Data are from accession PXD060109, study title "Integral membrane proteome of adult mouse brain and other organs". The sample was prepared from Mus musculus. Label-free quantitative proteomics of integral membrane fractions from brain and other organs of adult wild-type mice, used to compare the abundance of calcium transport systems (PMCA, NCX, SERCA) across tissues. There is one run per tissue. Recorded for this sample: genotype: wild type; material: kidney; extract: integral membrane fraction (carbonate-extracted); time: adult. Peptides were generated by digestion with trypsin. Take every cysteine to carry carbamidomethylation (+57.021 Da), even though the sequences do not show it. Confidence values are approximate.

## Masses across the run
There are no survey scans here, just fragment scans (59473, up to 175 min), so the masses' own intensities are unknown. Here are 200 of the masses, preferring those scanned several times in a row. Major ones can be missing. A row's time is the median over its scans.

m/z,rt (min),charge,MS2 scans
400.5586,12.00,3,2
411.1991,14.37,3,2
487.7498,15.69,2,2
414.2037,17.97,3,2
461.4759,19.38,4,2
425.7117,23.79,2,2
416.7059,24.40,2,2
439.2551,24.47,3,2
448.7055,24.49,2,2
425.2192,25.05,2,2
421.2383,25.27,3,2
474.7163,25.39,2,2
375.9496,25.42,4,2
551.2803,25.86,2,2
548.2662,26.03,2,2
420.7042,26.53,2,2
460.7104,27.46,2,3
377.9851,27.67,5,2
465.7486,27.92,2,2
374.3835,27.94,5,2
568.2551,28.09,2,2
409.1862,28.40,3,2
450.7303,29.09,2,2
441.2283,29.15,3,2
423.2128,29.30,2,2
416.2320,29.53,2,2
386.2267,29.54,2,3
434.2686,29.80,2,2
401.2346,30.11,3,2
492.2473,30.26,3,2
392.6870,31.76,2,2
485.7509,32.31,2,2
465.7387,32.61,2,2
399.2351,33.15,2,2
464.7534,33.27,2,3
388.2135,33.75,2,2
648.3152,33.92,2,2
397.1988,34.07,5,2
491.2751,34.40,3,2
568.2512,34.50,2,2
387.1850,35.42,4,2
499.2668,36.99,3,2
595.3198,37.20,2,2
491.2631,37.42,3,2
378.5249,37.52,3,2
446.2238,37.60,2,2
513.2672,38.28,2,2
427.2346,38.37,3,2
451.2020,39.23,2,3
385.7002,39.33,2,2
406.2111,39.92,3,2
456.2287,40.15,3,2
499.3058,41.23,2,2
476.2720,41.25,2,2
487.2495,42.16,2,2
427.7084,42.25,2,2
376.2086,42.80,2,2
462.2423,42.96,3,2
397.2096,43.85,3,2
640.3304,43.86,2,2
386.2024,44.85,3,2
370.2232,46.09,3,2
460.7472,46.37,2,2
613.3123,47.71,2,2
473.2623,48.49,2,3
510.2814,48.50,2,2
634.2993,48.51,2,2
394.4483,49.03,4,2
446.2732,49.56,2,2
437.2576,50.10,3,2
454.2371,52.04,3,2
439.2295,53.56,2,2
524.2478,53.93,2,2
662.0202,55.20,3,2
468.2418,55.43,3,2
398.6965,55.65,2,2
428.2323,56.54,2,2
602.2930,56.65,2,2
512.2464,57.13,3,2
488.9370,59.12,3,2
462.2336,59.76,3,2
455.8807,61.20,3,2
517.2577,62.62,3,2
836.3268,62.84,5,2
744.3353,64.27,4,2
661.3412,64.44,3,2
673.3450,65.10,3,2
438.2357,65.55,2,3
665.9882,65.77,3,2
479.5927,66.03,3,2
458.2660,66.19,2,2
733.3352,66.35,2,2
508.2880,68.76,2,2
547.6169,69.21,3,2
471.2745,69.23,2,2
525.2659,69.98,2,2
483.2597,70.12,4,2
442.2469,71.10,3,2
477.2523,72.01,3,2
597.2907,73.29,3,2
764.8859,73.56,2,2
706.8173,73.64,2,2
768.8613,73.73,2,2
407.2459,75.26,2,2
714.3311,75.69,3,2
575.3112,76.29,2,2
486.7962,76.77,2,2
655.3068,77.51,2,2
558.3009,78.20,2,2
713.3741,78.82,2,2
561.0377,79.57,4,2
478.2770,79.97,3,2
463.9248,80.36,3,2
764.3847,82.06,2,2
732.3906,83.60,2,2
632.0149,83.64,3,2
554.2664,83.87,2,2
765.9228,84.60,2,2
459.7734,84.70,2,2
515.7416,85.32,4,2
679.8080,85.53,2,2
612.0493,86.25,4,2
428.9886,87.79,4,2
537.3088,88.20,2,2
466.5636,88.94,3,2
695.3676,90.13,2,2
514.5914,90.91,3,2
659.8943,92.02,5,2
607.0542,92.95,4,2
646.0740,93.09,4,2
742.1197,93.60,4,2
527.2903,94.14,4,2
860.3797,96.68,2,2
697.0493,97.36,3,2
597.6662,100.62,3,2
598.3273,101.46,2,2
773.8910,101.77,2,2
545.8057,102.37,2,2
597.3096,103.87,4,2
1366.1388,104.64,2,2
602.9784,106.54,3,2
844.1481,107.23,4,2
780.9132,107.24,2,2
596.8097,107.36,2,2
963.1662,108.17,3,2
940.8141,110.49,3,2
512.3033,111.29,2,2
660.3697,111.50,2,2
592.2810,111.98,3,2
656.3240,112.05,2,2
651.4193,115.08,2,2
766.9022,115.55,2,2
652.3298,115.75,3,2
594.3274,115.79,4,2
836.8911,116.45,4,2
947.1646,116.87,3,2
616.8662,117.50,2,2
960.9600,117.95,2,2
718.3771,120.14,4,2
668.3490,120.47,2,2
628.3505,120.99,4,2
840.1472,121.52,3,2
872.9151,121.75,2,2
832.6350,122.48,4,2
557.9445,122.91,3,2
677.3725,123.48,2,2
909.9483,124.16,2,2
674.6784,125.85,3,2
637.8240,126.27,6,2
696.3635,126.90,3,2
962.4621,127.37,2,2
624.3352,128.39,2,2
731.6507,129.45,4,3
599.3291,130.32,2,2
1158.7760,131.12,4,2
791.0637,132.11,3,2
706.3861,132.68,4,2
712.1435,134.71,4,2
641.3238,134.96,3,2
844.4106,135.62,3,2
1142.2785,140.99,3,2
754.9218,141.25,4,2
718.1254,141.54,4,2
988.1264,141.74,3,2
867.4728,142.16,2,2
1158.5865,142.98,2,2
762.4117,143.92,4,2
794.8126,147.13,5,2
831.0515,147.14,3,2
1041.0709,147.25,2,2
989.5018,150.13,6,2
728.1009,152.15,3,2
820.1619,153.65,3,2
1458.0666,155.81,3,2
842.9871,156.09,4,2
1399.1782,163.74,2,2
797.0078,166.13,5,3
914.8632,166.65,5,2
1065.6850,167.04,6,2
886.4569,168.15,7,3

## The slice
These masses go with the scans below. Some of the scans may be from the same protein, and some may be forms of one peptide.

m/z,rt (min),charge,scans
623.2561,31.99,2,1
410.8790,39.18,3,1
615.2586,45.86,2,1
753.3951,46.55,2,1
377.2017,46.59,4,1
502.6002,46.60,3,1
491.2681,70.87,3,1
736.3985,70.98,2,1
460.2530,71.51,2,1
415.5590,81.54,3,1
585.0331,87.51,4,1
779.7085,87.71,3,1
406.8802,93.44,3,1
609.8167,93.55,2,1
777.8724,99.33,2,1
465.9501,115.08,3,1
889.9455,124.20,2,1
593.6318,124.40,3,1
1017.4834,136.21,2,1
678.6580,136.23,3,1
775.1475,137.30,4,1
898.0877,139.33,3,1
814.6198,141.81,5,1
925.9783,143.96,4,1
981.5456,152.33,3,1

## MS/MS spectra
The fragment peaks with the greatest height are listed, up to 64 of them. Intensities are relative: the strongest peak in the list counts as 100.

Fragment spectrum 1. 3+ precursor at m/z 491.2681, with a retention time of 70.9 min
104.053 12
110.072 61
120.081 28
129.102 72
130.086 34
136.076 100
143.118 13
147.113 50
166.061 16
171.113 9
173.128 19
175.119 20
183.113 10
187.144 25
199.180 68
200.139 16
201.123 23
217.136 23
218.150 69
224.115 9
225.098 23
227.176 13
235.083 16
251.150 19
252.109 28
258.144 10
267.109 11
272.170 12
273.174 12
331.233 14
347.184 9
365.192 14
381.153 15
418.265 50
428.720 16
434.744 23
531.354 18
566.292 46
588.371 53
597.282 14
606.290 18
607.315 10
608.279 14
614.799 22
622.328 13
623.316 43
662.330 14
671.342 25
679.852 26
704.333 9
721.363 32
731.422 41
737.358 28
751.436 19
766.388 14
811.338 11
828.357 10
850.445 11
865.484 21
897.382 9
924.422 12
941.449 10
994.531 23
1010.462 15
Peak labels: 147.113 -> y(1) +K, 218.150 -> y(2) +A, 331.233 -> y(3) +I, 418.265 -> y(4) +S, 531.354 -> y(5) +L, 588.371 -> y(6) +G, 751.436 -> y(7) +Y, 865.484 -> y(8) +N, 994.531 -> y(9) +E, 566.292 -> y(10)^2+ +H, 623.316 -> y(11)^2+ +N, 679.852 -> y(12)^2+ +L, 227.176 -> b(2) +IL, 607.315 -> b(5) +NHE, 721.363 -> b(6) +N, 941.449 -> b(8) +YG, 129.102 -> y(1)-H2O, 130.086 -> y(1)-NH3, 200.139 -> y(2)-H2O, 201.123 -> y(2)-NH3, 614.799 -> y(11)-NH3^2+, 671.342 -> y(12)-NH3^2+, 704.333 -> b(6)-NH3, 924.422 -> b(8)-NH3, 199.180 -> a(2), 143.118 -> internal-GL-CO, 171.113 -> internal-GL, 224.115 -> internal-NH-CO, 252.109 -> internal-NH, 258.144 -> internal-GLS, 267.109 -> internal-HE, 365.192 -> internal-LNH, 381.153 -> internal-NHE, 110.072 -> imm(H), 136.076 -> imm(Y)
Top candidate: ILNHENYGLSIAK (confident)
From: Dimethylaniline monooxygenase [N-oxide-forming] 4 (Fmo4, Q8VHG0)

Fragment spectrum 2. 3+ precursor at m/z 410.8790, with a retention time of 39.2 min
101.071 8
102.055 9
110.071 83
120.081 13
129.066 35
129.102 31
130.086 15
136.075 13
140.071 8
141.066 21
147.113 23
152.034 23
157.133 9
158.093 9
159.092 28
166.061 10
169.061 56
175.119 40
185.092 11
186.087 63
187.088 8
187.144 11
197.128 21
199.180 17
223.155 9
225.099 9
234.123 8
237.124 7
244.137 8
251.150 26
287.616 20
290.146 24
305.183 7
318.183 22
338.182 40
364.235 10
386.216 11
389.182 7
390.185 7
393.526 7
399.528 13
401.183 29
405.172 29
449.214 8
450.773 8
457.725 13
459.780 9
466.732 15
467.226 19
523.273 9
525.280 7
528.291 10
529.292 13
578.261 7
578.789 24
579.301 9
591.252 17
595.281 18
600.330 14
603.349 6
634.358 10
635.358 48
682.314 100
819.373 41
Peak labels: 175.119 -> y(1) +R, 338.182 -> y(2) +Y, 467.226 -> y(3) +E, 595.281 -> y(4) +Q, 682.314 -> y(5) +S, 819.373 -> y(6) +H, 466.732 -> y(7)^2+ +L, 523.273 -> y(8)^2+ +I, 186.087 -> b(2) +GQ, 449.214 -> y(3)-H2O, 578.261 -> y(4)-NH3, 401.183 -> y(6)-H2O^2+, 457.725 -> y(7)-H2O^2+, 578.789 -> y(9)-NH3^2+, 169.061 -> b(2)-NH3, 158.093 -> a(2), 223.155 -> internal-LH-CO, 225.099 -> internal-HS, 251.150 -> internal-LH, 364.235 -> internal-ILH, 101.071 -> imm(Q), 102.055 -> imm(E), 110.071 -> imm(H), 136.075 -> imm(Y)
Top candidate: GQILHSQEYR (confident)
From: Dimethylaniline monooxygenase [N-oxide-forming] 4 (Fmo4, Q8VHG0)

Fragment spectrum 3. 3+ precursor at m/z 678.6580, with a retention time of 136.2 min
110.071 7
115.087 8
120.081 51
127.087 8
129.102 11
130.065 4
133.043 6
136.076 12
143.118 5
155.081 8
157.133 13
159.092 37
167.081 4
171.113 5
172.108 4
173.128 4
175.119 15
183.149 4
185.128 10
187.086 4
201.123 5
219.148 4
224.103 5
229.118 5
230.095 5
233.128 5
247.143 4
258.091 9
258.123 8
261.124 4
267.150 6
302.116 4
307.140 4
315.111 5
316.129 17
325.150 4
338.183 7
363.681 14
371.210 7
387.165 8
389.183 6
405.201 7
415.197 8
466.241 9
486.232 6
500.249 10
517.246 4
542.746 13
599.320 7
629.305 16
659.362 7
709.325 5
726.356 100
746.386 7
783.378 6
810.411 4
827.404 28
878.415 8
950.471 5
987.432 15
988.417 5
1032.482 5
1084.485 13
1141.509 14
Peak labels: 175.119 -> y(1) +R, 338.183 -> y(2) +Y, 466.241 -> y(3) +Q, 629.305 -> y(4) +Y, 726.356 -> y(5) +P, 363.681 -> y(5)^2+, 827.404 -> y(6) +T, 987.432 -> y(7) +C, 1084.485 -> y(8) +P, 542.746 -> y(8)^2+, 1141.509 -> y(9) +G, 185.128 -> b(2) +LA, 371.210 -> b(3) +W, 500.249 -> b(4) +E, 599.320 -> b(5) +V, 746.386 -> b(6) +F, 950.471 -> b(8) +FG, 709.325 -> y(5)-NH3, 405.201 -> y(6)-H2O^2+, 157.133 -> a(2), 127.087 -> internal-GP-CO, 155.081 -> internal-GP, 201.123 -> internal-EV-CO, 219.148 -> internal-VF-CO, 229.118 -> internal-EV, 230.095 -> internal-PC-CO, 233.128 -> internal-PY-CO, 247.143 -> internal-VF, 258.091 -> internal-PC, 258.123 -> internal-AW, 261.124 -> internal-PY, 315.111 -> internal-GPC, 316.129 -> internal-WE, 387.165 -> internal-AWE, 389.183 -> internal-PYQ, 415.197 -> internal-WEV, 486.232 -> internal-AWEV, 120.081 -> imm(F), 133.043 -> imm(C(cam)), 136.076 -> imm(Y), 159.092 -> imm(W)
Top candidate: LAWEVFFGPCTPYQYR (confident)
From: Dimethylaniline monooxygenase [N-oxide-forming] 4 (Fmo4, Q8VHG0)

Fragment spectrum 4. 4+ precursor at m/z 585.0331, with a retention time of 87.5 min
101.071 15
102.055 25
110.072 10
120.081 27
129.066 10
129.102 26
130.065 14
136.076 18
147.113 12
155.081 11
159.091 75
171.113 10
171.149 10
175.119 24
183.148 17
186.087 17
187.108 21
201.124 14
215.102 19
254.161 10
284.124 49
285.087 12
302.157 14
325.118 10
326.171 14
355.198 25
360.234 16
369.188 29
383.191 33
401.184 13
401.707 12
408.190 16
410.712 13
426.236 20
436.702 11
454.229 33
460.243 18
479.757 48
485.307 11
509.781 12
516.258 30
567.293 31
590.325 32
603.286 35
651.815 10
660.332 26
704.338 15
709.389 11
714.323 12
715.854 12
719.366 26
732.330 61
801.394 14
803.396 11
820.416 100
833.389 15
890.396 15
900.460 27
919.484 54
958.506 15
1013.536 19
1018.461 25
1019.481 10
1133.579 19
Peak labels: 175.119 -> y(1) +R, 360.234 -> y(3) +GK, 590.325 -> y(5) +TE, 719.366 -> y(6) +E, 820.416 -> y(7) +T, 410.712 -> y(7)^2+, 919.484 -> y(8) +V, 460.243 -> y(8)^2+, 509.781 -> y(9)^2+ +V, 1133.579 -> y(10) +D, 567.293 -> y(10)^2+, 660.332 -> y(11)^2+ +W, 803.396 -> y(14)^2+ +TGQ, 254.161 -> b(2) +RP, 369.188 -> b(3) +D, 516.258 -> b(4) +F, 603.286 -> b(5) +S, 732.330 -> b(6) +E, 890.396 -> b(8) +TG, 1018.461 -> b(9) +Q, 401.707 -> y(7)-H2O^2+, 651.815 -> y(11)-NH3^2+, 715.854 -> y(12)-NH3^2+, 714.323 -> b(6)-H2O, 408.190 -> b(7)-H2O^2+, 436.702 -> b(8)-H2O^2+, 704.338 -> a(6), 186.087 -> internal-GQ, 187.108 -> internal-DV-CO, 201.124 -> internal-VT, 215.102 -> internal-DV, 401.184 -> internal-WDV, 101.071 -> imm(Q), 102.055 -> imm(E), 120.081 -> imm(F), 159.091 -> imm(W)
Top candidate: RPDFSETGQWDVVTETEGKR (confident)
From: Dimethylaniline monooxygenase [N-oxide-forming] 4 (Fmo4, Q8VHG0)

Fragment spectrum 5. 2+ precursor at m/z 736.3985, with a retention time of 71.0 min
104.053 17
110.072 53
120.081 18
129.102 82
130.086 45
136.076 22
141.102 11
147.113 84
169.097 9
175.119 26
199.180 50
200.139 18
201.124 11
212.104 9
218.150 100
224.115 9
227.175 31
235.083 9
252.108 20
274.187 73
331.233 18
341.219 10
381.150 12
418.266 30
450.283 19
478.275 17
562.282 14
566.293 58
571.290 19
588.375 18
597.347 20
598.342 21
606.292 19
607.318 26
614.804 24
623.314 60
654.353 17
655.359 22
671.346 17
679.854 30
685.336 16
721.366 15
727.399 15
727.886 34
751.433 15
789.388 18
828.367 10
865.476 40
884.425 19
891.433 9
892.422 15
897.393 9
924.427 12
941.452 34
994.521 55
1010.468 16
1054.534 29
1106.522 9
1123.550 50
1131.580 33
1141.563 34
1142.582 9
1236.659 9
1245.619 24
Same neutral mass as scan 1, at another charge and at about the same time. Recurring here: scan 1's y(4), y(6), y(7), y(8), y(9), y(10)^2+, y(11)^2+ and y(12)^2+.
Peak labels: 147.113 -> y(1) +K, 218.150 -> y(2) +A, 331.233 -> y(3) +I, 418.266 -> y(4) +S, 588.375 -> y(6) +GL, 751.433 -> y(7) +Y, 865.476 -> y(8) +N, 994.521 -> y(9) +E, 1131.580 -> y(10) +H, 566.293 -> y(10)^2+, 1245.619 -> y(11) +N, 623.314 -> y(11)^2+, 679.854 -> y(12)^2+ +L, 227.175 -> b(2) +IL, 341.219 -> b(3) +N, 478.275 -> b(4) +H, 607.318 -> b(5) +E, 721.366 -> b(6) +N, 884.425 -> b(7) +Y, 941.452 -> b(8) +G, 1054.534 -> b(9) +L, 1141.563 -> b(10) +S, 571.290 -> b(10)^2+, 129.102 -> y(1)-H2O, 130.086 -> y(1)-NH3, 200.139 -> y(2)-H2O, 201.124 -> y(2)-NH3, 614.804 -> y(11)-NH3^2+, 671.346 -> y(12)-NH3^2+, 924.427 -> b(8)-NH3, 1123.550 -> b(10)-H2O, 562.282 -> b(10)-H2O^2+, 199.180 -> a(2), 450.283 -> a(4), 727.399 -> precursor-H2O^2+, 727.886 -> precursor-NH3^2+, 224.115 -> internal-NH-CO, 252.108 -> internal-NH, 381.150 -> internal-NHE, 110.072 -> imm(H), 136.076 -> imm(Y)
Top candidate: ILNHENYGLSIAK (confident)
From: Dimethylaniline monooxygenase [N-oxide-forming] 4 (Fmo4, Q8VHG0)

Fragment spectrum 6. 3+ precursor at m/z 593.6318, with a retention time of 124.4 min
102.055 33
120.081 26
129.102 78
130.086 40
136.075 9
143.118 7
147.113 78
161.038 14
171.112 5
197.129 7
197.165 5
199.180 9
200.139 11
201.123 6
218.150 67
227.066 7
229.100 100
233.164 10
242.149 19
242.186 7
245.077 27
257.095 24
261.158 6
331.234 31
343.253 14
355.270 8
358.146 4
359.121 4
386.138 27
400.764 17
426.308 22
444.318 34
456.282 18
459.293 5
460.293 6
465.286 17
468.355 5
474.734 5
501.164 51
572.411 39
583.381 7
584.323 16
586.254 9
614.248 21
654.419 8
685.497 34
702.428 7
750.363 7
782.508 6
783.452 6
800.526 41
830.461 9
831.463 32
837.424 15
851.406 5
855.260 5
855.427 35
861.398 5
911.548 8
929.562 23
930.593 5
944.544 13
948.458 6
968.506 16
Peak labels: 147.113 -> y(1) +K, 750.363 -> y(6), 851.406 -> y(7) +T, 948.458 -> y(8) +P, 474.734 -> y(8)^2+, 261.158 -> b(2) +FI, 129.102 -> y(1)-H2O, 130.086 -> y(1)-NH3, 233.164 -> a(2), 102.055 -> imm(E), 120.081 -> imm(F)
Top candidate: FIVNDELPTCILCGK (probable)
From: Dimethylaniline monooxygenase [N-oxide-forming] 4 (Fmo4, Q8VHG0)

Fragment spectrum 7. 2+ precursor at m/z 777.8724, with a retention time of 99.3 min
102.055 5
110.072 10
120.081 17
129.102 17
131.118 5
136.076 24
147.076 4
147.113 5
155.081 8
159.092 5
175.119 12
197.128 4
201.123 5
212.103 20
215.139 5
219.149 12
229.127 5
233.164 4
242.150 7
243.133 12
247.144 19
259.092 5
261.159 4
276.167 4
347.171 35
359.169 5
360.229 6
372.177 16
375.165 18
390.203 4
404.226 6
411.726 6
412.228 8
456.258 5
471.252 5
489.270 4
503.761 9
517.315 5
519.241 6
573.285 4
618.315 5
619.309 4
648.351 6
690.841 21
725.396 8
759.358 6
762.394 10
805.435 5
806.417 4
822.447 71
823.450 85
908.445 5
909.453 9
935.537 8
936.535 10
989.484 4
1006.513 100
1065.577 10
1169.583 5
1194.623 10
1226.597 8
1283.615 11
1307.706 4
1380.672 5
Peak labels: 175.119 -> y(1) +R, 276.167 -> y(2) +T, 404.226 -> y(3) +Q, 517.315 -> y(4) +I, 648.351 -> y(5) +M, 762.394 -> y(6) +N, 909.453 -> y(7) +F, 1006.513 -> y(8) +P, 503.761 -> y(8)^2+, 1169.583 -> y(9) +Y, 1226.597 -> y(10) +G, 1283.615 -> y(11) +G, 1380.672 -> y(12) +P, 690.841 -> y(12)^2+, 989.484 -> y(8)-NH3, 147.076 -> a(2), 212.103 -> internal-PGG, 359.169 -> internal-PFN, 375.165 -> internal-PGGY, 120.081 -> imm(F), 136.076 -> imm(Y)
Top candidate: SSPGGYPFNMIQTR (confident)
From: Dimethylaniline monooxygenase [N-oxide-forming] 4 (Fmo4, Q8VHG0)
Looks chimeric with: VFLEELPPATPSPR [z=2] - 247.144 -> b(2), 360.229 -> b(3), 456.258 -> y(4), 489.270 -> b(4), 618.315 -> b(5), 725.396 -> y(7), 822.447 -> y(8), 935.537 -> y(9)

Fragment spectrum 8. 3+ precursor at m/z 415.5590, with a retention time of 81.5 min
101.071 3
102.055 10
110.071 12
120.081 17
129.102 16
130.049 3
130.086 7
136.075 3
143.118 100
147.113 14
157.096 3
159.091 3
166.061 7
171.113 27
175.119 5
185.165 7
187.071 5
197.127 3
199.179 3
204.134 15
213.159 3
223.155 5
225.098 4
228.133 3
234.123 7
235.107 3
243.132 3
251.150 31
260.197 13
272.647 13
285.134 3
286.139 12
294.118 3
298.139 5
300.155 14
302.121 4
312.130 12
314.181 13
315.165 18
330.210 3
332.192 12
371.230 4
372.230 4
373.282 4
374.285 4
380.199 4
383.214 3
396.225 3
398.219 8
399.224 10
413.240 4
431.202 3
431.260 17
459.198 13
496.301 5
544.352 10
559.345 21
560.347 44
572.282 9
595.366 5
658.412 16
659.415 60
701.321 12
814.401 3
Peak labels: 147.113 -> y(1) +K, 204.134 -> y(2) +G, 332.192 -> y(3) +Q, 431.260 -> y(4) +V, 312.130 -> b(3) +SSH, 459.198 -> b(4) +F, 572.282 -> b(5) +L, 701.321 -> b(6) +E, 814.401 -> b(7) +L, 129.102 -> y(1)-H2O, 130.086 -> y(1)-NH3, 314.181 -> y(3)-H2O, 315.165 -> y(3)-NH3, 294.118 -> b(3)-H2O, 431.202 -> a(4), 398.219 -> internal-HFL, 101.071 -> imm(Q), 102.055 -> imm(E), 110.071 -> imm(H), 120.081 -> imm(F)
Top candidate: SSHFLELVQGK (confident)
From: Dimethylaniline monooxygenase [N-oxide-forming] 4 (Fmo4, Q8VHG0)

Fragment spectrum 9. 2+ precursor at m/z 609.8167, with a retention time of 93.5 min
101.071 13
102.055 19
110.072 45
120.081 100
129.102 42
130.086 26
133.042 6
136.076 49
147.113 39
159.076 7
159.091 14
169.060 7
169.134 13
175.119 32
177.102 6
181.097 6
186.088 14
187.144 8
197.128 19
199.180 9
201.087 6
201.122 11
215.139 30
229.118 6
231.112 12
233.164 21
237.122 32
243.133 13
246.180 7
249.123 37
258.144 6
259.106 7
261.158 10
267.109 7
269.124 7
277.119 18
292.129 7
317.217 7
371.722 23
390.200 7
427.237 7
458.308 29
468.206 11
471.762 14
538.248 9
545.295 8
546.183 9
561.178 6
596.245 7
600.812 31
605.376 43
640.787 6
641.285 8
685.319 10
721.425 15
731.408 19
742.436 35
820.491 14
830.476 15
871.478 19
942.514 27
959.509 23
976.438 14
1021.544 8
Peak labels: 175.119 -> y(1) +R, 458.308 -> y(4) +GLL, 605.376 -> y(5) +F, 742.436 -> y(6) +H, 371.722 -> y(6)^2+, 871.478 -> y(7) +E, 942.514 -> y(8) +A, 471.762 -> y(8)^2+, 545.295 -> y(9)^2+ +F, 277.119 -> b(2) +EF, 427.237 -> y(7)-H2O^2+, 259.106 -> b(2)-H2O, 596.245 -> b(5)-H2O, 102.055 -> a(1), 249.123 -> a(2), 600.812 -> precursor-H2O^2+, 201.087 -> internal-AE, 267.109 -> internal-EH, 110.072 -> imm(H), 120.081 -> imm(F)
Top candidate: EFAEHFGLLR (confident)
From: Dimethylaniline monooxygenase [N-oxide-forming] 4 (Fmo4, Q8VHG0)
Looks chimeric with: LFEVTTLSGPR [z=2] - 261.158 -> b(2), 390.200 -> b(3), 731.408 -> y(7), 830.476 -> y(8), 959.509 -> y(9)

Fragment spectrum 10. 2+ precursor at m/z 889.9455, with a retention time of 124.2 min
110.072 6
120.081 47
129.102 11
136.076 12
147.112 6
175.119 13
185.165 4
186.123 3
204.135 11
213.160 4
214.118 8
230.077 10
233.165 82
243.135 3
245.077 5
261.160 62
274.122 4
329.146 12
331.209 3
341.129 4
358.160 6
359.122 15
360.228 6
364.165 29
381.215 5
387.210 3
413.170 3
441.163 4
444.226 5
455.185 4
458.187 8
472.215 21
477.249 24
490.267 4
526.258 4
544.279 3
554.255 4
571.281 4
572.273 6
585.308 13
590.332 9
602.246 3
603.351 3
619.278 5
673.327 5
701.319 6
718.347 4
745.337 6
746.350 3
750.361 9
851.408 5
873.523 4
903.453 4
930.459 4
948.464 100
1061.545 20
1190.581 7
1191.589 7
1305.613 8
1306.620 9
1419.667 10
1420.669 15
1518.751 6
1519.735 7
The same neutral mass as scan 6, in a different charge state and at about the same time. Shared peaks include that scan's b(2), y(1), y(6), y(7) and y(8).
Peak labels: 147.112 -> y(1) +K, 204.135 -> y(2) +G, 364.165 -> y(3) +C, 477.249 -> y(4) +L, 590.332 -> y(5) +I, 750.361 -> y(6) +C, 851.408 -> y(7) +T, 948.464 -> y(8) +P, 1061.545 -> y(9) +L, 1190.581 -> y(10) +E, 1305.613 -> y(11) +D, 1419.667 -> y(12) +N, 1518.751 -> y(13) +V, 261.160 -> b(2) +FI, 360.228 -> b(3) +V, 718.347 -> b(6) +NDE, 129.102 -> y(1)-H2O, 186.123 -> y(2)-H2O, 930.459 -> y(8)-H2O, 571.281 -> b(5)-H2O, 572.273 -> b(5)-NH3, 701.319 -> b(6)-NH3, 233.165 -> a(2), 185.165 -> internal-IV-CO, 213.160 -> internal-IV, 214.118 -> internal-VN, 230.077 -> internal-ND, 243.135 -> internal-EL, 245.077 -> internal-DE, 274.122 -> internal-CI, 329.146 -> internal-VND, 358.160 -> internal-DEL, 359.122 -> internal-NDE, 444.226 -> internal-ILCG, 458.187 -> internal-VNDE, 585.308 -> internal-PTCIL, 745.337 -> internal-PTCILC, 120.081 -> imm(F), 1191.589 -> y(10) isotope, 1306.620 -> y(11) isotope, 1420.669 -> y(12) isotope
Top candidate: FIVNDELPTCILCGK (confident)
From: Dimethylaniline monooxygenase [N-oxide-forming] 4 (Fmo4, Q8VHG0)

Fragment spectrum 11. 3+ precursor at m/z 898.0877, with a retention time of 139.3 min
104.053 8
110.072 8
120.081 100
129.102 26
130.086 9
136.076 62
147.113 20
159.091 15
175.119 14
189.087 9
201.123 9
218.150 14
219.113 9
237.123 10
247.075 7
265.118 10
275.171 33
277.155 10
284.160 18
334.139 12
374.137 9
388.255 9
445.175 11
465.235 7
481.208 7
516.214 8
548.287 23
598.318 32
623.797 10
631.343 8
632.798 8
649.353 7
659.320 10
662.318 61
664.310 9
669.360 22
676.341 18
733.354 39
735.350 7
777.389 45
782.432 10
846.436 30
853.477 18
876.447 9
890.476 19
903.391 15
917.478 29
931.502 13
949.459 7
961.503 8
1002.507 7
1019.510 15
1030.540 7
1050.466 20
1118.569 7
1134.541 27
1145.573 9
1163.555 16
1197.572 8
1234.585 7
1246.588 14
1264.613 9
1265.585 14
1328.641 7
Peak labels: 147.113 -> y(1) +K, 218.150 -> y(2) +A, 275.171 -> y(3) +G, 388.255 -> y(4) +I, 548.287 -> y(5) +C, 676.341 -> y(6) +Q, 777.389 -> y(7) +T, 890.476 -> y(8) +L, 1019.510 -> y(9) +E, 1134.541 -> y(10) +D, 1265.585 -> y(11) +M, 903.391 -> b(8), 1050.466 -> b(9) +F, 1163.555 -> b(10) +I, 1264.613 -> b(11) +T, 632.798 -> b(11)^2+, 129.102 -> y(1)-H2O, 130.086 -> y(1)-NH3, 201.123 -> y(2)-NH3, 659.320 -> y(6)-NH3, 1246.588 -> b(11)-H2O, 623.797 -> b(11)-H2O^2+, 189.087 -> a(2), 237.123 -> internal-TY-CO, 247.075 -> internal-MD, 265.118 -> internal-TY, 104.053 -> imm(M), 120.081 -> imm(F), 136.076 -> imm(Y)
Top candidate: DTSQDKLDFITYMDELTQCIGAK (confident)
From: Dimethylaniline monooxygenase [N-oxide-forming] 4 (Fmo4, Q8VHG0)

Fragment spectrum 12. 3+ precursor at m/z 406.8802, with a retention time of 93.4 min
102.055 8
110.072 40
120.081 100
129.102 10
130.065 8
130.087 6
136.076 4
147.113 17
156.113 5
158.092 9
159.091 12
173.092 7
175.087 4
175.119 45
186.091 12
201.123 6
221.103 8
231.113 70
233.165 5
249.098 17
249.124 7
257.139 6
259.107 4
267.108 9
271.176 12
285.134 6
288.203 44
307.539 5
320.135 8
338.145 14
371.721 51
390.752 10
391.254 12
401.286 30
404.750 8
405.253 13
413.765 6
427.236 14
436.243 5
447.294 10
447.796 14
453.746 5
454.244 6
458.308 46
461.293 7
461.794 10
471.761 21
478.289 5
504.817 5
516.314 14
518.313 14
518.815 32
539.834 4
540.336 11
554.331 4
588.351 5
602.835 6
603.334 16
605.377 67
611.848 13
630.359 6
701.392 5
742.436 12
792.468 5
Same neutral mass as scan 9, in a different charge state and at about the same time. The peaks in common include that scan's y(1), y(4), y(5), y(6), y(6)^2+ and y(8)^2+.
Peak labels: 175.119 -> y(1) +R, 288.203 -> y(2) +L, 401.286 -> y(3) +L, 458.308 -> y(4) +G, 605.377 -> y(5) +F, 742.436 -> y(6) +H, 371.721 -> y(6)^2+, 436.243 -> y(7)^2+ +E, 471.761 -> y(8)^2+ +A, 158.092 -> y(1)-NH3, 271.176 -> y(2)-NH3, 588.351 -> y(5)-NH3, 427.236 -> y(7)-H2O^2+, 259.107 -> b(2)-H2O, 102.055 -> a(1), 249.124 -> a(2), 249.098 -> internal-EH-H2O, 257.139 -> internal-HF-CO, 267.108 -> internal-EH, 285.134 -> internal-HF, 320.135 -> internal-AEH-H2O, 338.145 -> internal-AEH, 110.072 -> imm(H), 120.081 -> imm(F)
Top candidate: EFAEHFGLLR (confident)
From: Dimethylaniline monooxygenase [N-oxide-forming] 4 (Fmo4, Q8VHG0)

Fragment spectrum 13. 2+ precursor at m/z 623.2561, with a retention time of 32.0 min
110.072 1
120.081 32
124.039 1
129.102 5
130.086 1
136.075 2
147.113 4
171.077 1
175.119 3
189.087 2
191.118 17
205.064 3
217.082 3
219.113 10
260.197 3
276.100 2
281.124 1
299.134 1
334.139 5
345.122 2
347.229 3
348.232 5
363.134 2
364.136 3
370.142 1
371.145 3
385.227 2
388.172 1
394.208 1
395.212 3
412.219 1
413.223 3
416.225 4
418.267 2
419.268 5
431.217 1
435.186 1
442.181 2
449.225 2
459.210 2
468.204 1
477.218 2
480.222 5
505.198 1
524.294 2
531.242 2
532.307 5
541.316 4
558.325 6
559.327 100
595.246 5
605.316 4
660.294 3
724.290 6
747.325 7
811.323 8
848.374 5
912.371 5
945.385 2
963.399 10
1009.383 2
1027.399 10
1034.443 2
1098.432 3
Peak labels: 175.119 -> y(1) +R, 480.222 -> y(4) +GM(ox)T, 595.246 -> y(5) +D, 724.290 -> y(6) +E, 811.323 -> y(7) +S, 912.371 -> y(8) +T, 1027.399 -> y(9) +D, 1098.432 -> y(10) +A, 219.113 -> b(2) +FA, 334.139 -> b(3) +D, 435.186 -> b(4) +T, 416.225 -> y(4)-CH4SO, 660.294 -> y(6)-CH4SO, 747.325 -> y(7)-CH4SO, 848.374 -> y(8)-CH4SO, 963.399 -> y(9)-CH4SO, 1009.383 -> y(9)-H2O, 505.198 -> y(9)-H2O^2+, 1034.443 -> y(10)-CH4SO, 191.118 -> a(2), 120.081 -> imm(F)
Top candidate: FADTSEDGM(ox)TR (confident)
From: Dimethylaniline monooxygenase [N-oxide-forming] 4 (Fmo4, Q8VHG0)

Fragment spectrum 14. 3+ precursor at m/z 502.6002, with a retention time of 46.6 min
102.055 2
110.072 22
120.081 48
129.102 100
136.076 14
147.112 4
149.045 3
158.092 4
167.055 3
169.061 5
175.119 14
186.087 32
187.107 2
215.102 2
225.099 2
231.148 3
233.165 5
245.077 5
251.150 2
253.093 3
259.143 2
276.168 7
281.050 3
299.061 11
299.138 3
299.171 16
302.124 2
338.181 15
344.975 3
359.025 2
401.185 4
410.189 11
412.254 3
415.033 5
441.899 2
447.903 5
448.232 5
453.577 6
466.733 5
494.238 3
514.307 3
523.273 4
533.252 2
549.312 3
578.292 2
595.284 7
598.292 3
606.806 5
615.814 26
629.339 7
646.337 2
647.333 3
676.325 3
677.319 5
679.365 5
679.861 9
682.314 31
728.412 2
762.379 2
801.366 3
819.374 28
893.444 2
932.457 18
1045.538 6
Relative to scan 2, this peptide measures about 275.16 Da heavier. Recurring here: that scan's y(1), y(2), y(4), y(5), y(6), y(7)^2+ and y(8)^2+.
Peak labels: 175.119 -> y(1) +R, 338.181 -> y(2) +Y, 595.284 -> y(4) +QE, 682.314 -> y(5) +S, 819.374 -> y(6) +H, 410.189 -> y(6)^2+, 932.457 -> y(7) +L, 466.733 -> y(7)^2+, 1045.538 -> y(8) +I, 523.273 -> y(8)^2+, 615.814 -> y(10)^2+ +GQ, 679.861 -> y(11)^2+ +K, 453.577 -> y(11)^3+, 276.168 -> b(2) +FK, 158.092 -> y(1)-NH3, 801.366 -> y(6)-H2O, 401.185 -> y(6)-H2O^2+, 606.806 -> y(10)-H2O^2+, 259.143 -> b(2)-NH3, 186.087 -> internal-GQ, 225.099 -> internal-HS, 251.150 -> internal-LH, 299.171 -> internal-GQI, 412.254 -> internal-GQIL, 102.055 -> imm(E), 110.072 -> imm(H), 120.081 -> imm(F), 136.076 -> imm(Y)
Top candidate: FKGQILHSQEYR (confident)
From: Dimethylaniline monooxygenase [N-oxide-forming] 4 (Fmo4, Q8VHG0)

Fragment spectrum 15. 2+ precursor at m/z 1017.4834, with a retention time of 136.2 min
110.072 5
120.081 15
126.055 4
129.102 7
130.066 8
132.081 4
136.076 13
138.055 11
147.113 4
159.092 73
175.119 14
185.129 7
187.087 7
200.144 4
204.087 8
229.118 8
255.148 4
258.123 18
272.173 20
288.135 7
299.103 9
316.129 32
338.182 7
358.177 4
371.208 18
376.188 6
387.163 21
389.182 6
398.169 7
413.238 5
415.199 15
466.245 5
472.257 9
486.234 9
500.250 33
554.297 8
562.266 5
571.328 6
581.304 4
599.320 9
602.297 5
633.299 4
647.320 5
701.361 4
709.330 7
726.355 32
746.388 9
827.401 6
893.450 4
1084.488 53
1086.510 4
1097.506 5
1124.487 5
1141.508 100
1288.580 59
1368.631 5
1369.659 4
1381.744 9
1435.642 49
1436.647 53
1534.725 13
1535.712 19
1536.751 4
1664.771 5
The same neutral mass as scan 3, at another charge and at about the same time. The peaks in common include scan 3's b(6), y(1), y(2), y(3), y(5), y(6), y(8) and y(9).
Peak labels: 175.119 -> y(1) +R, 338.182 -> y(2) +Y, 466.245 -> y(3) +Q, 726.355 -> y(5) +PY, 827.401 -> y(6) +T, 1084.488 -> y(8) +PC, 1141.508 -> y(9) +G, 1288.580 -> y(10) +F, 1435.642 -> y(11) +F, 1534.725 -> y(12) +V, 185.129 -> b(2) +LA, 371.208 -> b(3) +W, 500.250 -> b(4) +E, 599.320 -> b(5) +V, 746.388 -> b(6) +F, 893.450 -> b(7) +F, 709.330 -> y(5)-NH3, 1124.487 -> y(9)-NH3, 581.304 -> b(5)-H2O, 472.257 -> a(4), 571.328 -> a(5), 229.118 -> internal-EV, 258.123 -> internal-AW, 288.135 -> internal-WE-CO, 316.129 -> internal-WE, 358.177 -> internal-EVF-H2O, 376.188 -> internal-EVF, 389.182 -> internal-PYQ, 415.199 -> internal-WEV, 486.234 -> internal-AWEV, 562.266 -> internal-WEVF, 120.081 -> imm(F), 136.076 -> imm(Y), 159.092 -> imm(W), 1436.647 -> y(11) isotope
Top candidate: LAWEVFFGPCTPYQYR (confident)
From: Dimethylaniline monooxygenase [N-oxide-forming] 4 (Fmo4, Q8VHG0)

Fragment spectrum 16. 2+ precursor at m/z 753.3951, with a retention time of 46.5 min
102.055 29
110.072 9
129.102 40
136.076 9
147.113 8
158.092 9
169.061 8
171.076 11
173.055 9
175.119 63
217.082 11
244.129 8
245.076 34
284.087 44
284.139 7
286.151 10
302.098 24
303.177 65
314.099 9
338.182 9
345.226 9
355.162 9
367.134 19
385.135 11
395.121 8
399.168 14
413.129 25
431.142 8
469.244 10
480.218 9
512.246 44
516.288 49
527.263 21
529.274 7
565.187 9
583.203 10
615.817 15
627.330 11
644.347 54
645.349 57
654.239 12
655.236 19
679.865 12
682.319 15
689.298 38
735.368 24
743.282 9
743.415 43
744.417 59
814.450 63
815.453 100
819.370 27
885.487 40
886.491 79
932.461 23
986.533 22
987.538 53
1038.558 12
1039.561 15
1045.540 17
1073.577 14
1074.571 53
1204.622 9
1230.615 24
Same neutral mass as scan 14, in a different charge state and at about the same time. The peaks in common include scan 14's y(1), y(2), y(5), y(6), y(7), y(8), y(10)^2+ and y(11)^2+.
Peak labels: 175.119 -> y(1) +R, 338.182 -> y(2) +Y, 682.319 -> y(5) +SQE, 819.370 -> y(6) +H, 932.461 -> y(7) +L, 1045.540 -> y(8) +I, 1230.615 -> y(10) +GQ, 615.817 -> y(10)^2+, 679.865 -> y(11)^2+ +K, 1039.561 -> b(9), 158.092 -> y(1)-NH3, 102.055 -> imm(E), 110.072 -> imm(H), 136.076 -> imm(Y)
Top candidate: FKGQILHSQEYR (confident)
From: Dimethylaniline monooxygenase [N-oxide-forming] 4 (Fmo4, Q8VHG0)
Looks chimeric with: EGDESTAAVQGNGLR [z=2] - 302.098 -> b(3), 345.226 -> y(3), 431.142 -> b(4), 516.288 -> y(5), 644.347 -> y(6), 743.415 -> y(7), 814.450 -> y(8), 885.487 -> y(9), 986.533 -> y(10), 1073.577 -> y(11)

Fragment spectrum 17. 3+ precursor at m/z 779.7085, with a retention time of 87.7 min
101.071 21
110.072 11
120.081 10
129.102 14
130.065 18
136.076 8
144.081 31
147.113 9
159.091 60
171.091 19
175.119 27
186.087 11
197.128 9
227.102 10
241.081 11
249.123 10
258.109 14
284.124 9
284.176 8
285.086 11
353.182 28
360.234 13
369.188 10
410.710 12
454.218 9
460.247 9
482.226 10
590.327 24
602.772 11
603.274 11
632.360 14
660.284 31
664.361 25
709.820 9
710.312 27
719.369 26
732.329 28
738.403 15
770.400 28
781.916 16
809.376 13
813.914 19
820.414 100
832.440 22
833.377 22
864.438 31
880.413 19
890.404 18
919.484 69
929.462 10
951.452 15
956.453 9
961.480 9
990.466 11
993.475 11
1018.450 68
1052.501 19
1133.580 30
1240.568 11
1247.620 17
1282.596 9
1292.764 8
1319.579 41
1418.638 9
Same neutral mass as scan 4, at another charge and at about the same time. Shared peaks include scan 4's y(3), y(5), y(6), y(7), y(7)^2+, y(8), y(8)^2+ and y(10).
Peak labels: 175.119 -> y(1) +R, 360.234 -> y(3) +GK, 590.327 -> y(5) +TE, 719.369 -> y(6) +E, 820.414 -> y(7) +T, 410.710 -> y(7)^2+, 919.484 -> y(8) +V, 460.247 -> y(8)^2+, 1133.580 -> y(10) +DV, 369.188 -> b(3) +RPD, 732.329 -> b(6) +FSE, 833.377 -> b(7) +T, 890.404 -> b(8) +G, 1018.450 -> b(9) +Q, 602.772 -> b(10)^2+ +W, 1319.579 -> b(11) +D, 660.284 -> b(11)^2+, 1418.638 -> b(12) +V, 709.820 -> b(12)^2+, 990.466 -> a(9), 186.087 -> internal-GQ, 101.071 -> imm(Q), 120.081 -> imm(F), 159.091 -> imm(W), 603.274 -> b(10)^2+ isotope
Top candidate: RPDFSETGQWDVVTETEGKR (confident)
From: Dimethylaniline monooxygenase [N-oxide-forming] 4 (Fmo4, Q8VHG0)
Looks chimeric with: EFTETAAVFEDGSR [z=2] - 710.312 -> y(6), 809.376 -> y(7), 880.413 -> y(8), 951.452 -> y(9), 1052.501 -> y(10), 1282.596 -> y(12)

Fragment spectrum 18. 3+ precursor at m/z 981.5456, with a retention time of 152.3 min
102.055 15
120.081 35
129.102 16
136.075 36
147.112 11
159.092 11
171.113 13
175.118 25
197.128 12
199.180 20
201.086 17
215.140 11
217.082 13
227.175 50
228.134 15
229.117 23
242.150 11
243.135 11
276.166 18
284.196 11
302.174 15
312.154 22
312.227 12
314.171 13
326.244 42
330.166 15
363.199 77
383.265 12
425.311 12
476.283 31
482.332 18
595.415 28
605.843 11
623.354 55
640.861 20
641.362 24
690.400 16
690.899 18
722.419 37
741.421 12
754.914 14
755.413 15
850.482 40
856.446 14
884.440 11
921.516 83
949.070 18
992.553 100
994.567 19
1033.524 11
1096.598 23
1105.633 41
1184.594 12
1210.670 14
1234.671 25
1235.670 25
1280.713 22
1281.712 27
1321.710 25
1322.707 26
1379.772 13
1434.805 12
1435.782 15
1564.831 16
Peak labels: 175.118 -> y(1) +R, 276.166 -> y(2) +T, 363.199 -> y(3) +S, 476.283 -> y(4) +L, 623.354 -> y(5) +F, 722.419 -> y(6) +V, 850.482 -> y(7) +Q, 921.516 -> y(8) +A, 992.553 -> y(9) +A, 1105.633 -> y(10) +I, 1234.671 -> y(11) +E, 1321.710 -> y(12) +S, 1434.805 -> y(13) +L, 227.175 -> b(2) +IL, 326.244 -> b(3) +V, 425.311 -> b(4) +V, 482.332 -> b(5) +G, 595.415 -> b(6) +L, 1096.598 -> b(12), 1280.713 -> b(14) +IA, 1379.772 -> b(15) +V, 199.180 -> a(2), 171.113 -> internal-GL, 215.140 -> internal-EL-CO, 217.082 -> internal-SE, 228.134 -> internal-QV, 229.117 -> internal-DI, 243.135 -> internal-EL, 284.196 -> internal-IAV, 312.154 -> internal-ELS-H2O, 312.227 -> internal-LVV, 314.171 -> internal-EIA, 330.166 -> internal-ELS, 102.055 -> imm(E), 120.081 -> imm(F), 1235.670 -> y(11) isotope, 1281.712 -> b(14) isotope, 1322.707 -> y(12) isotope
Top candidate: ILVVGLGNTGGDIAVELSEIAAQVFLSTR (confident)
From: Dimethylaniline monooxygenase [N-oxide-forming] 4 (Fmo4, Q8VHG0)

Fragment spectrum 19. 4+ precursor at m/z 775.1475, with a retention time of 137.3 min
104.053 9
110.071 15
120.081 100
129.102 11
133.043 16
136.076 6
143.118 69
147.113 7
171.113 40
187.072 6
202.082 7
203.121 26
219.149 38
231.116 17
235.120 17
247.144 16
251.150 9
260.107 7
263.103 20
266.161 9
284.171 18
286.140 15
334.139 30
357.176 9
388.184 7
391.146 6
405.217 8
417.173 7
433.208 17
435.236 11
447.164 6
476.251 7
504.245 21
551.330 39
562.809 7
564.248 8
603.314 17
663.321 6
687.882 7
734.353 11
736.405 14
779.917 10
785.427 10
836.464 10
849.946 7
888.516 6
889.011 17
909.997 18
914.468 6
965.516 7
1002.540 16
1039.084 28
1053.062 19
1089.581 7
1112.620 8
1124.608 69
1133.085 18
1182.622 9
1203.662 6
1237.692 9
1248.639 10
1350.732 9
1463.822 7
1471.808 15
Peak labels: 147.113 -> y(1) +K, 284.171 -> y(2) +H, 551.330 -> y(5) +PGI, 785.427 -> y(7) +SF, 914.468 -> y(8) +E, 1124.608 -> y(10) +PL, 562.809 -> y(10)^2+, 1237.692 -> y(11) +L, 687.882 -> y(12)^2+ +H, 1471.808 -> y(13) +P, 736.405 -> y(13)^2+, 779.917 -> y(14)^2+ +S, 836.464 -> y(15)^2+ +L, 909.997 -> y(16)^2+ +F, 1002.540 -> y(18)^2+ +GQ, 1053.062 -> y(19)^2+ +T, 1133.085 -> y(20)^2+ +C, 1182.622 -> y(21)^2+ +V, 171.113 -> b(2) +AV, 433.208 -> b(4) +FD, 504.245 -> b(5) +A, 603.314 -> b(6) +V, 734.353 -> b(7) +M, 129.102 -> y(1)-H2O, 266.161 -> y(2)-H2O, 965.516 -> y(17)-NH3^2+, 143.118 -> a(2), 476.251 -> a(5), 187.072 -> internal-DA, 203.121 -> internal-VM-CO, 219.149 -> internal-VF-CO, 231.116 -> internal-VM, 235.120 -> internal-PH, 247.144 -> internal-VF, 251.150 -> internal-HL, 260.107 -> internal-VC, 263.103 -> internal-FD, 286.140 -> internal-DAV, 334.139 -> internal-FDA, 391.146 -> internal-MVC, 435.236 -> internal-LSPH, 447.164 -> internal-CTGQ, 104.053 -> imm(M), 110.071 -> imm(H), 120.081 -> imm(F), 133.043 -> imm(C(cam))
Top candidate: AVFDAVMVCTGQFLSPHLPLESFPGIHK (confident)
From: Dimethylaniline monooxygenase [N-oxide-forming] 4 (Fmo4, Q8VHG0)

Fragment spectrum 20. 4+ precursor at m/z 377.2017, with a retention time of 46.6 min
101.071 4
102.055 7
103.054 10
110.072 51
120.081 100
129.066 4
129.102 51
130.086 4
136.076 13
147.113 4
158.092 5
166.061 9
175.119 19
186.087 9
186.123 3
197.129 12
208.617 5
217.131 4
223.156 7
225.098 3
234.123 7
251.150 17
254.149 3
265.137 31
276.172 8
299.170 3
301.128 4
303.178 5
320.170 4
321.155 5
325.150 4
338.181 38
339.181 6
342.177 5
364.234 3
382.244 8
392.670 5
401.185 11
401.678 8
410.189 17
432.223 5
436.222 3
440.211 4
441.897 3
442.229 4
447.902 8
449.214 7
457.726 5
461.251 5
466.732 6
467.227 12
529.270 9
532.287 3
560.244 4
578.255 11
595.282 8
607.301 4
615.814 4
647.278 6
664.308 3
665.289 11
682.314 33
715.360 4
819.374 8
Same neutral mass as scan 14, in a different charge state and at about the same time. The peaks in common include scan 14's y(1), y(2), y(4), y(5), y(6), y(6)^2+, y(7)^2+ and y(10)^2+.
Peak labels: 175.119 -> y(1) +R, 338.181 -> y(2) +Y, 467.227 -> y(3) +E, 595.282 -> y(4) +Q, 682.314 -> y(5) +S, 819.374 -> y(6) +H, 410.189 -> y(6)^2+, 466.732 -> y(7)^2+ +L, 615.814 -> y(10)^2+ +GQI, 276.172 -> b(2) +FK, 461.251 -> b(4) +GQ, 158.092 -> y(1)-NH3, 320.170 -> y(2)-H2O, 321.155 -> y(2)-NH3, 449.214 -> y(3)-H2O, 578.255 -> y(4)-NH3, 664.308 -> y(5)-H2O, 665.289 -> y(5)-NH3, 401.185 -> y(6)-H2O^2+, 401.678 -> y(6)-NH3^2+, 457.726 -> y(7)-H2O^2+, 607.301 -> y(10)-NH3^2+, 186.087 -> internal-GQ, 186.123 -> internal-KG, 223.156 -> internal-LH-CO, 225.098 -> internal-HS, 251.150 -> internal-LH, 299.170 -> internal-GQI, 364.234 -> internal-ILH, 101.071 -> imm(Q), 102.055 -> imm(E), 110.072 -> imm(H), 120.081 -> imm(F), 136.076 -> imm(Y)
Top candidate: FKGQILHSQEYR (confident)
From: Dimethylaniline monooxygenase [N-oxide-forming] 4 (Fmo4, Q8VHG0)

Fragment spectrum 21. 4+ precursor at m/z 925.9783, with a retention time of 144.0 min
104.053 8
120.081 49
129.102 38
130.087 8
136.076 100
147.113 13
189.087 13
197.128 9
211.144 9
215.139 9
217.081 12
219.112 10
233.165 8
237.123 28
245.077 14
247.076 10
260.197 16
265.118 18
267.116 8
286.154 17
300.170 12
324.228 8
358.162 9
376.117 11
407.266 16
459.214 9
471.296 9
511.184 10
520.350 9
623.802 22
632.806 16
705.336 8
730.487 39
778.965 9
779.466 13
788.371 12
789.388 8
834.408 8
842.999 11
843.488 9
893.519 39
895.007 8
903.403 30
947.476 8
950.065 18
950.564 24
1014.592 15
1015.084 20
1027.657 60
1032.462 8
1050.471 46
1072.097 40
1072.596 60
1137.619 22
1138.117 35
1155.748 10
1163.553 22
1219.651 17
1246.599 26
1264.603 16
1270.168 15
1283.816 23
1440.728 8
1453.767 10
Relative to scan 11, the neutral mass is about 1008.64 Da heavier. Shared peaks include scan 11's b(8), b(9), b(10), b(11), b(11)^2+ and y(1). Moved by the same mass: that scan's y(3) to 1283.816 (y(12) here).
Peak labels: 147.113 -> y(1) +K, 260.197 -> y(2) +I, 407.266 -> y(3) +F, 520.350 -> y(4) +L, 730.487 -> y(6) +PL, 1027.657 -> y(9) +PSI, 1155.748 -> y(10) +K, 1283.816 -> y(12) +GA, 778.965 -> y(14)^2+ +CI, 842.999 -> y(15)^2+ +Q, 893.519 -> y(16)^2+ +T, 950.065 -> y(17)^2+ +L, 1014.592 -> y(18)^2+ +E, 1072.097 -> y(19)^2+ +D, 1137.619 -> y(20)^2+ +M, 217.081 -> b(2) +DT, 788.371 -> b(7), 903.403 -> b(8) +D, 1050.471 -> b(9) +F, 1163.553 -> b(10) +I, 1264.603 -> b(11) +T, 632.806 -> b(11)^2+, 129.102 -> y(1)-H2O, 130.087 -> y(1)-NH3, 1032.462 -> b(9)-H2O, 1246.599 -> b(11)-H2O, 623.802 -> b(11)-H2O^2+, 705.336 -> b(12)-H2O^2+, 189.087 -> a(2), 197.128 -> internal-IT-H2O, 211.144 -> internal-IP, 215.139 -> internal-IT, 237.123 -> internal-TY-CO, 245.077 -> internal-DE, 247.076 -> internal-MD, 265.118 -> internal-TY, 324.228 -> internal-IPL, 358.162 -> internal-DEL, 376.117 -> internal-MDE, 471.296 -> internal-PLLF, 511.184 -> internal-TYMD, 104.053 -> imm(M), 120.081 -> imm(F), 136.076 -> imm(Y), 779.466 -> y(14)^2+ isotope, 950.564 -> y(17)^2+ isotope, 1072.596 -> y(19)^2+ isotope, 1138.117 -> y(20)^2+ isotope
Top candidate: DTSQDKLDFITYMDELTQCIGAKPSIPLLFIK (confident)
From: Dimethylaniline monooxygenase [N-oxide-forming] 4 (Fmo4, Q8VHG0)

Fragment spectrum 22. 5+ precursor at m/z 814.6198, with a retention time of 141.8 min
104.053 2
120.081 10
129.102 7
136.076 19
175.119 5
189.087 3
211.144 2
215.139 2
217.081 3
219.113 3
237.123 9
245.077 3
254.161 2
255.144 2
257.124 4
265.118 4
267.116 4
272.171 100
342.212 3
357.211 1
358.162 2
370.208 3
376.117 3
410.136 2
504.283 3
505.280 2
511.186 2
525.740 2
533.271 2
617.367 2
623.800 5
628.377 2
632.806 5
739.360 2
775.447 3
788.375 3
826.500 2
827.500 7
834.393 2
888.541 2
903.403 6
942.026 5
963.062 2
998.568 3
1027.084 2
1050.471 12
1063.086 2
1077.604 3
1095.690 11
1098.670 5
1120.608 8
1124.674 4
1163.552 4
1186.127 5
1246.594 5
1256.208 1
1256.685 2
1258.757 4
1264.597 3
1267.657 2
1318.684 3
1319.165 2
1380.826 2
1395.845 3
Relative to scan 21, this peptide measures about 368.18 Da heavier. The peaks in common include that scan's b(2), b(7), b(8), b(9), b(10), b(11) and b(11)^2+. Moved by the same mass: scan 21's y(2) to 628.377 (y(5) here), y(3) to 775.447 (y(6) here), y(4) to 888.541 (y(7) here), y(6) to 1098.670 (y(9) here), y(9) to 1395.845 (y(12) here).
Peak labels: 175.119 -> y(1) +R, 272.171 -> y(2) +P, 628.377 -> y(5) +IKD, 775.447 -> y(6) +F, 888.541 -> y(7) +L, 1098.670 -> y(9) +PL, 1395.845 -> y(12) +PSI, 826.500 -> y(15)^2+ +GAK, 963.062 -> y(17)^2+ +CI, 1027.084 -> y(18)^2+ +Q, 1077.604 -> y(19)^2+ +T, 1318.684 -> y(34)^3+, 217.081 -> b(2) +DT, 788.375 -> b(7), 903.403 -> b(8) +D, 1050.471 -> b(9) +F, 525.740 -> b(9)^2+, 1163.552 -> b(10) +I, 1264.597 -> b(11) +T, 632.806 -> b(11)^2+, 254.161 -> y(2)-H2O, 255.144 -> y(2)-NH3, 1246.594 -> b(11)-H2O, 623.800 -> b(11)-H2O^2+, 189.087 -> a(2), 211.144 -> internal-IP, 215.139 -> internal-IT, 237.123 -> internal-TY-CO, 245.077 -> internal-DE, 265.118 -> internal-TY, 357.211 -> internal-DKL, 358.162 -> internal-DEL, 376.117 -> internal-MDE, 410.136 -> internal-YMD, 504.283 -> internal-KLDF, 511.186 -> internal-TYMD, 104.053 -> imm(M), 120.081 -> imm(F), 136.076 -> imm(Y)
Top candidate: DTSQDKLDFITYMDELTQCIGAKPSIPLLFIKDPR (confident)
From: Dimethylaniline monooxygenase [N-oxide-forming] 4 (Fmo4, Q8VHG0)

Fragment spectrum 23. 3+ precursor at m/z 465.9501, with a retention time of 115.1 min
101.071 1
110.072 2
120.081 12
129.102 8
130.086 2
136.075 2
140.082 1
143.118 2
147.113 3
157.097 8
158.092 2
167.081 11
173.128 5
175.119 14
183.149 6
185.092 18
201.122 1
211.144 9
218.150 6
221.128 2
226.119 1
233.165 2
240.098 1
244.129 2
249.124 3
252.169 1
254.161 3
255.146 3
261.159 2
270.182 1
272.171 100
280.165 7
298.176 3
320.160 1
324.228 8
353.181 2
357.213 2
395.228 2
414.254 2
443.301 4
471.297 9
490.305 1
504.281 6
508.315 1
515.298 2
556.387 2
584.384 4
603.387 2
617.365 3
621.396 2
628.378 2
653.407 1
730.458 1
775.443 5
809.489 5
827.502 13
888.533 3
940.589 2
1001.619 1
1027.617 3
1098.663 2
Against scan 22, the neutral mass is about 2673.23 Da lighter. The peaks in common include scan 22's y(1), y(2), y(5), y(6), y(7) and y(9).
Peak labels: 175.119 -> y(1) +R, 272.171 -> y(2) +P, 515.298 -> y(4) +KD, 628.378 -> y(5) +I, 775.443 -> y(6) +F, 888.533 -> y(7) +L, 1001.619 -> y(8) +L, 1098.663 -> y(9) +P, 185.092 -> b(2) +PS, 298.176 -> b(3) +I, 395.228 -> b(4) +P, 508.315 -> b(5) +L, 621.396 -> b(6) +L, 158.092 -> y(1)-NH3, 254.161 -> y(2)-H2O, 255.146 -> y(2)-NH3, 167.081 -> b(2)-H2O, 280.165 -> b(3)-H2O, 490.305 -> b(5)-H2O, 603.387 -> b(6)-H2O, 157.097 -> a(2), 270.182 -> a(3), 173.128 -> internal-SI-CO, 183.149 -> internal-IP-CO, 201.122 -> internal-SI, 211.144 -> internal-IP, 233.165 -> internal-LF-CO, 244.129 -> internal-KD, 261.159 -> internal-LF, 324.228 -> internal-IPL, 357.213 -> internal-IKD, 471.297 -> internal-PLLF, 504.281 -> internal-FIKD, 584.384 -> internal-PLLFI, 120.081 -> imm(F)
Top candidate: PSIPLLFIKDPR (confident)
From: Dimethylaniline monooxygenase [N-oxide-forming] 4 (Fmo4, Q8VHG0)

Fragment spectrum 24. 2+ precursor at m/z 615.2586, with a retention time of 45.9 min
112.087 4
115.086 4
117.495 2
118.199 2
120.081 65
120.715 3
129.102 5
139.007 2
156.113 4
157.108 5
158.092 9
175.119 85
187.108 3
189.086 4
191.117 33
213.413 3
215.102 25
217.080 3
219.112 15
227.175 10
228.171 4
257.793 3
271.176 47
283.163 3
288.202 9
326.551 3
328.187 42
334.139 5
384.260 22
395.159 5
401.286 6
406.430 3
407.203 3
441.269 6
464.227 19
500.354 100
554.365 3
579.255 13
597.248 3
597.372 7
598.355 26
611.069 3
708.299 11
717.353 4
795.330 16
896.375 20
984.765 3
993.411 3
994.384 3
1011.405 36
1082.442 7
Compared with scan 13, this peptide measures about 15.99 Da lighter. The peaks in common include that scan's b(2), b(3) and y(1). Shifted by that mass: that scan's y(4) to 464.227, y(5) to 579.255, y(6) to 708.299, y(7) to 795.330, y(8) to 896.375.
Peak labels: 175.119 -> y(1) +R, 407.203 -> y(3) +MT, 464.227 -> y(4) +G, 579.255 -> y(5) +D, 708.299 -> y(6) +E, 795.330 -> y(7) +S, 896.375 -> y(8) +T, 1011.405 -> y(9) +D, 1082.442 -> y(10) +A, 219.112 -> b(2) +FA, 334.139 -> b(3) +D, 157.108 -> y(1)-H2O, 158.092 -> y(1)-NH3, 994.384 -> y(9)-NH3, 191.117 -> a(2), 189.086 -> internal-TS, 217.080 -> internal-DT, 112.087 -> imm(R-NH3), 120.081 -> imm(F)
Top candidate: FADTSEDGMTR (confident)
From: Dimethylaniline monooxygenase [N-oxide-forming] 4 (Fmo4, Q8VHG0)

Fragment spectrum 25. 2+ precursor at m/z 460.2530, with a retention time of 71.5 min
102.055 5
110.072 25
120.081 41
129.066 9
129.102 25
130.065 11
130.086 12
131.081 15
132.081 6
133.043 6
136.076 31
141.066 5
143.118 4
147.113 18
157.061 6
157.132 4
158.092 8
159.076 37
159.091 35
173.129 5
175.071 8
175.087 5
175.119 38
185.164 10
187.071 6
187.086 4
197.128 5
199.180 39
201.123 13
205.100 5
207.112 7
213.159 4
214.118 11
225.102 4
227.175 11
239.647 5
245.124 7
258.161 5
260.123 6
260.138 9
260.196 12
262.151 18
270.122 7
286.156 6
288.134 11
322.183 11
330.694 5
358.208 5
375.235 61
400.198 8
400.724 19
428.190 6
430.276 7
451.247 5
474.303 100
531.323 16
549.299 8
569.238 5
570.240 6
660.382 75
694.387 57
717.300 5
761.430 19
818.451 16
Peak labels: 175.119 -> y(1) +R, 262.151 -> y(2) +S, 375.235 -> y(3) +L, 474.303 -> y(4) +V, 660.382 -> y(5) +W, 330.694 -> y(5)^2+, 761.430 -> y(6) +T, 818.451 -> y(7) +G, 159.076 -> b(2) +TG, 260.123 -> b(3) +T, 158.092 -> y(1)-NH3, 245.124 -> y(2)-NH3, 358.208 -> y(3)-NH3, 322.183 -> y(5)-NH3^2+, 400.724 -> y(7)-H2O^2+, 141.066 -> b(2)-H2O, 428.190 -> b(4)-H2O, 131.081 -> a(2), 451.247 -> precursor-H2O^2+, 173.129 -> internal-LS-CO, 185.164 -> internal-VL-CO, 201.123 -> internal-LS, 213.159 -> internal-VL, 258.161 -> internal-WV-CO, 260.138 -> internal-TW-CO, 270.122 -> internal-TW-H2O, 286.156 -> internal-WV, 288.134 -> internal-TW, 159.091 -> imm(W)
Top candidate: TGTWVLSR (confident)
From: Dimethylaniline monooxygenase [N-oxide-forming] 4 (Fmo4, Q8VHG0)

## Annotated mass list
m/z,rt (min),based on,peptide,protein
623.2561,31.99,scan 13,FADTSEDGM(ox)TR,Fmo4
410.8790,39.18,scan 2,GQILHSQEYR,Fmo4
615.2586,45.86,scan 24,FADTSEDGMTR,Fmo4
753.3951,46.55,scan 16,FKGQILHSQEYR,Fmo4
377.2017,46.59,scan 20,FKGQILHSQEYR,Fmo4
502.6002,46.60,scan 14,FKGQILHSQEYR,Fmo4
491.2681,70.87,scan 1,ILNHENYGLSIAK,Fmo4
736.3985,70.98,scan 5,ILNHENYGLSIAK,Fmo4
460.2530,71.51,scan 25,TGTWVLSR,Fmo4
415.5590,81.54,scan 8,SSHFLELVQGK,Fmo4
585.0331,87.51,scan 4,RPDFSETGQWDVVTETEGKR,Fmo4
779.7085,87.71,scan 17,RPDFSETGQWDVVTETEGKR,Fmo4
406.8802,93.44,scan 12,EFAEHFGLLR,Fmo4
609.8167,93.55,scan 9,EFAEHFGLLR,Fmo4
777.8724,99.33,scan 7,SSPGGYPFNMIQTR,Fmo4
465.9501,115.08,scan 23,PSIPLLFIKDPR,Fmo4
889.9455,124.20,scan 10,FIVNDELPTCILCGK,Fmo4
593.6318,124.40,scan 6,FIVNDELPTCILCGK,Fmo4
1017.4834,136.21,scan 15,LAWEVFFGPCTPYQYR,Fmo4
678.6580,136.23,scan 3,LAWEVFFGPCTPYQYR,Fmo4
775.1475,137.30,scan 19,AVFDAVMVCTGQFLSPHLPLESFPGIHK,Fmo4
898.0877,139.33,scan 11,DTSQDKLDFITYMDELTQCIGAK,Fmo4
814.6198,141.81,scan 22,DTSQDKLDFITYMDELTQCIGAKPSIPLLFIKDPR,Fmo4
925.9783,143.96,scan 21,DTSQDKLDFITYMDELTQCIGAKPSIPLLFIK,Fmo4
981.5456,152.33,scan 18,ILVVGLGNTGGDIAVELSEIAAQVFLSTR,Fmo4

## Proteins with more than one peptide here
- Scans 1, 2, 3, 4, 5, 6, 7, 8, 9, 10, 11, 12, 13, 14, 15, 16, 17, 18, 19, 20, 21, 22, 23, 24 and 25: 17 peptides of Dimethylaniline monooxygenase [N-oxide-forming] 4 (Fmo4, Q8VHG0). These scans cover residues 43-53, 93-102, 116-135, 138-177, 187-237, 262-274, 280-294, 421-471 and 532-542 of its 560 residues.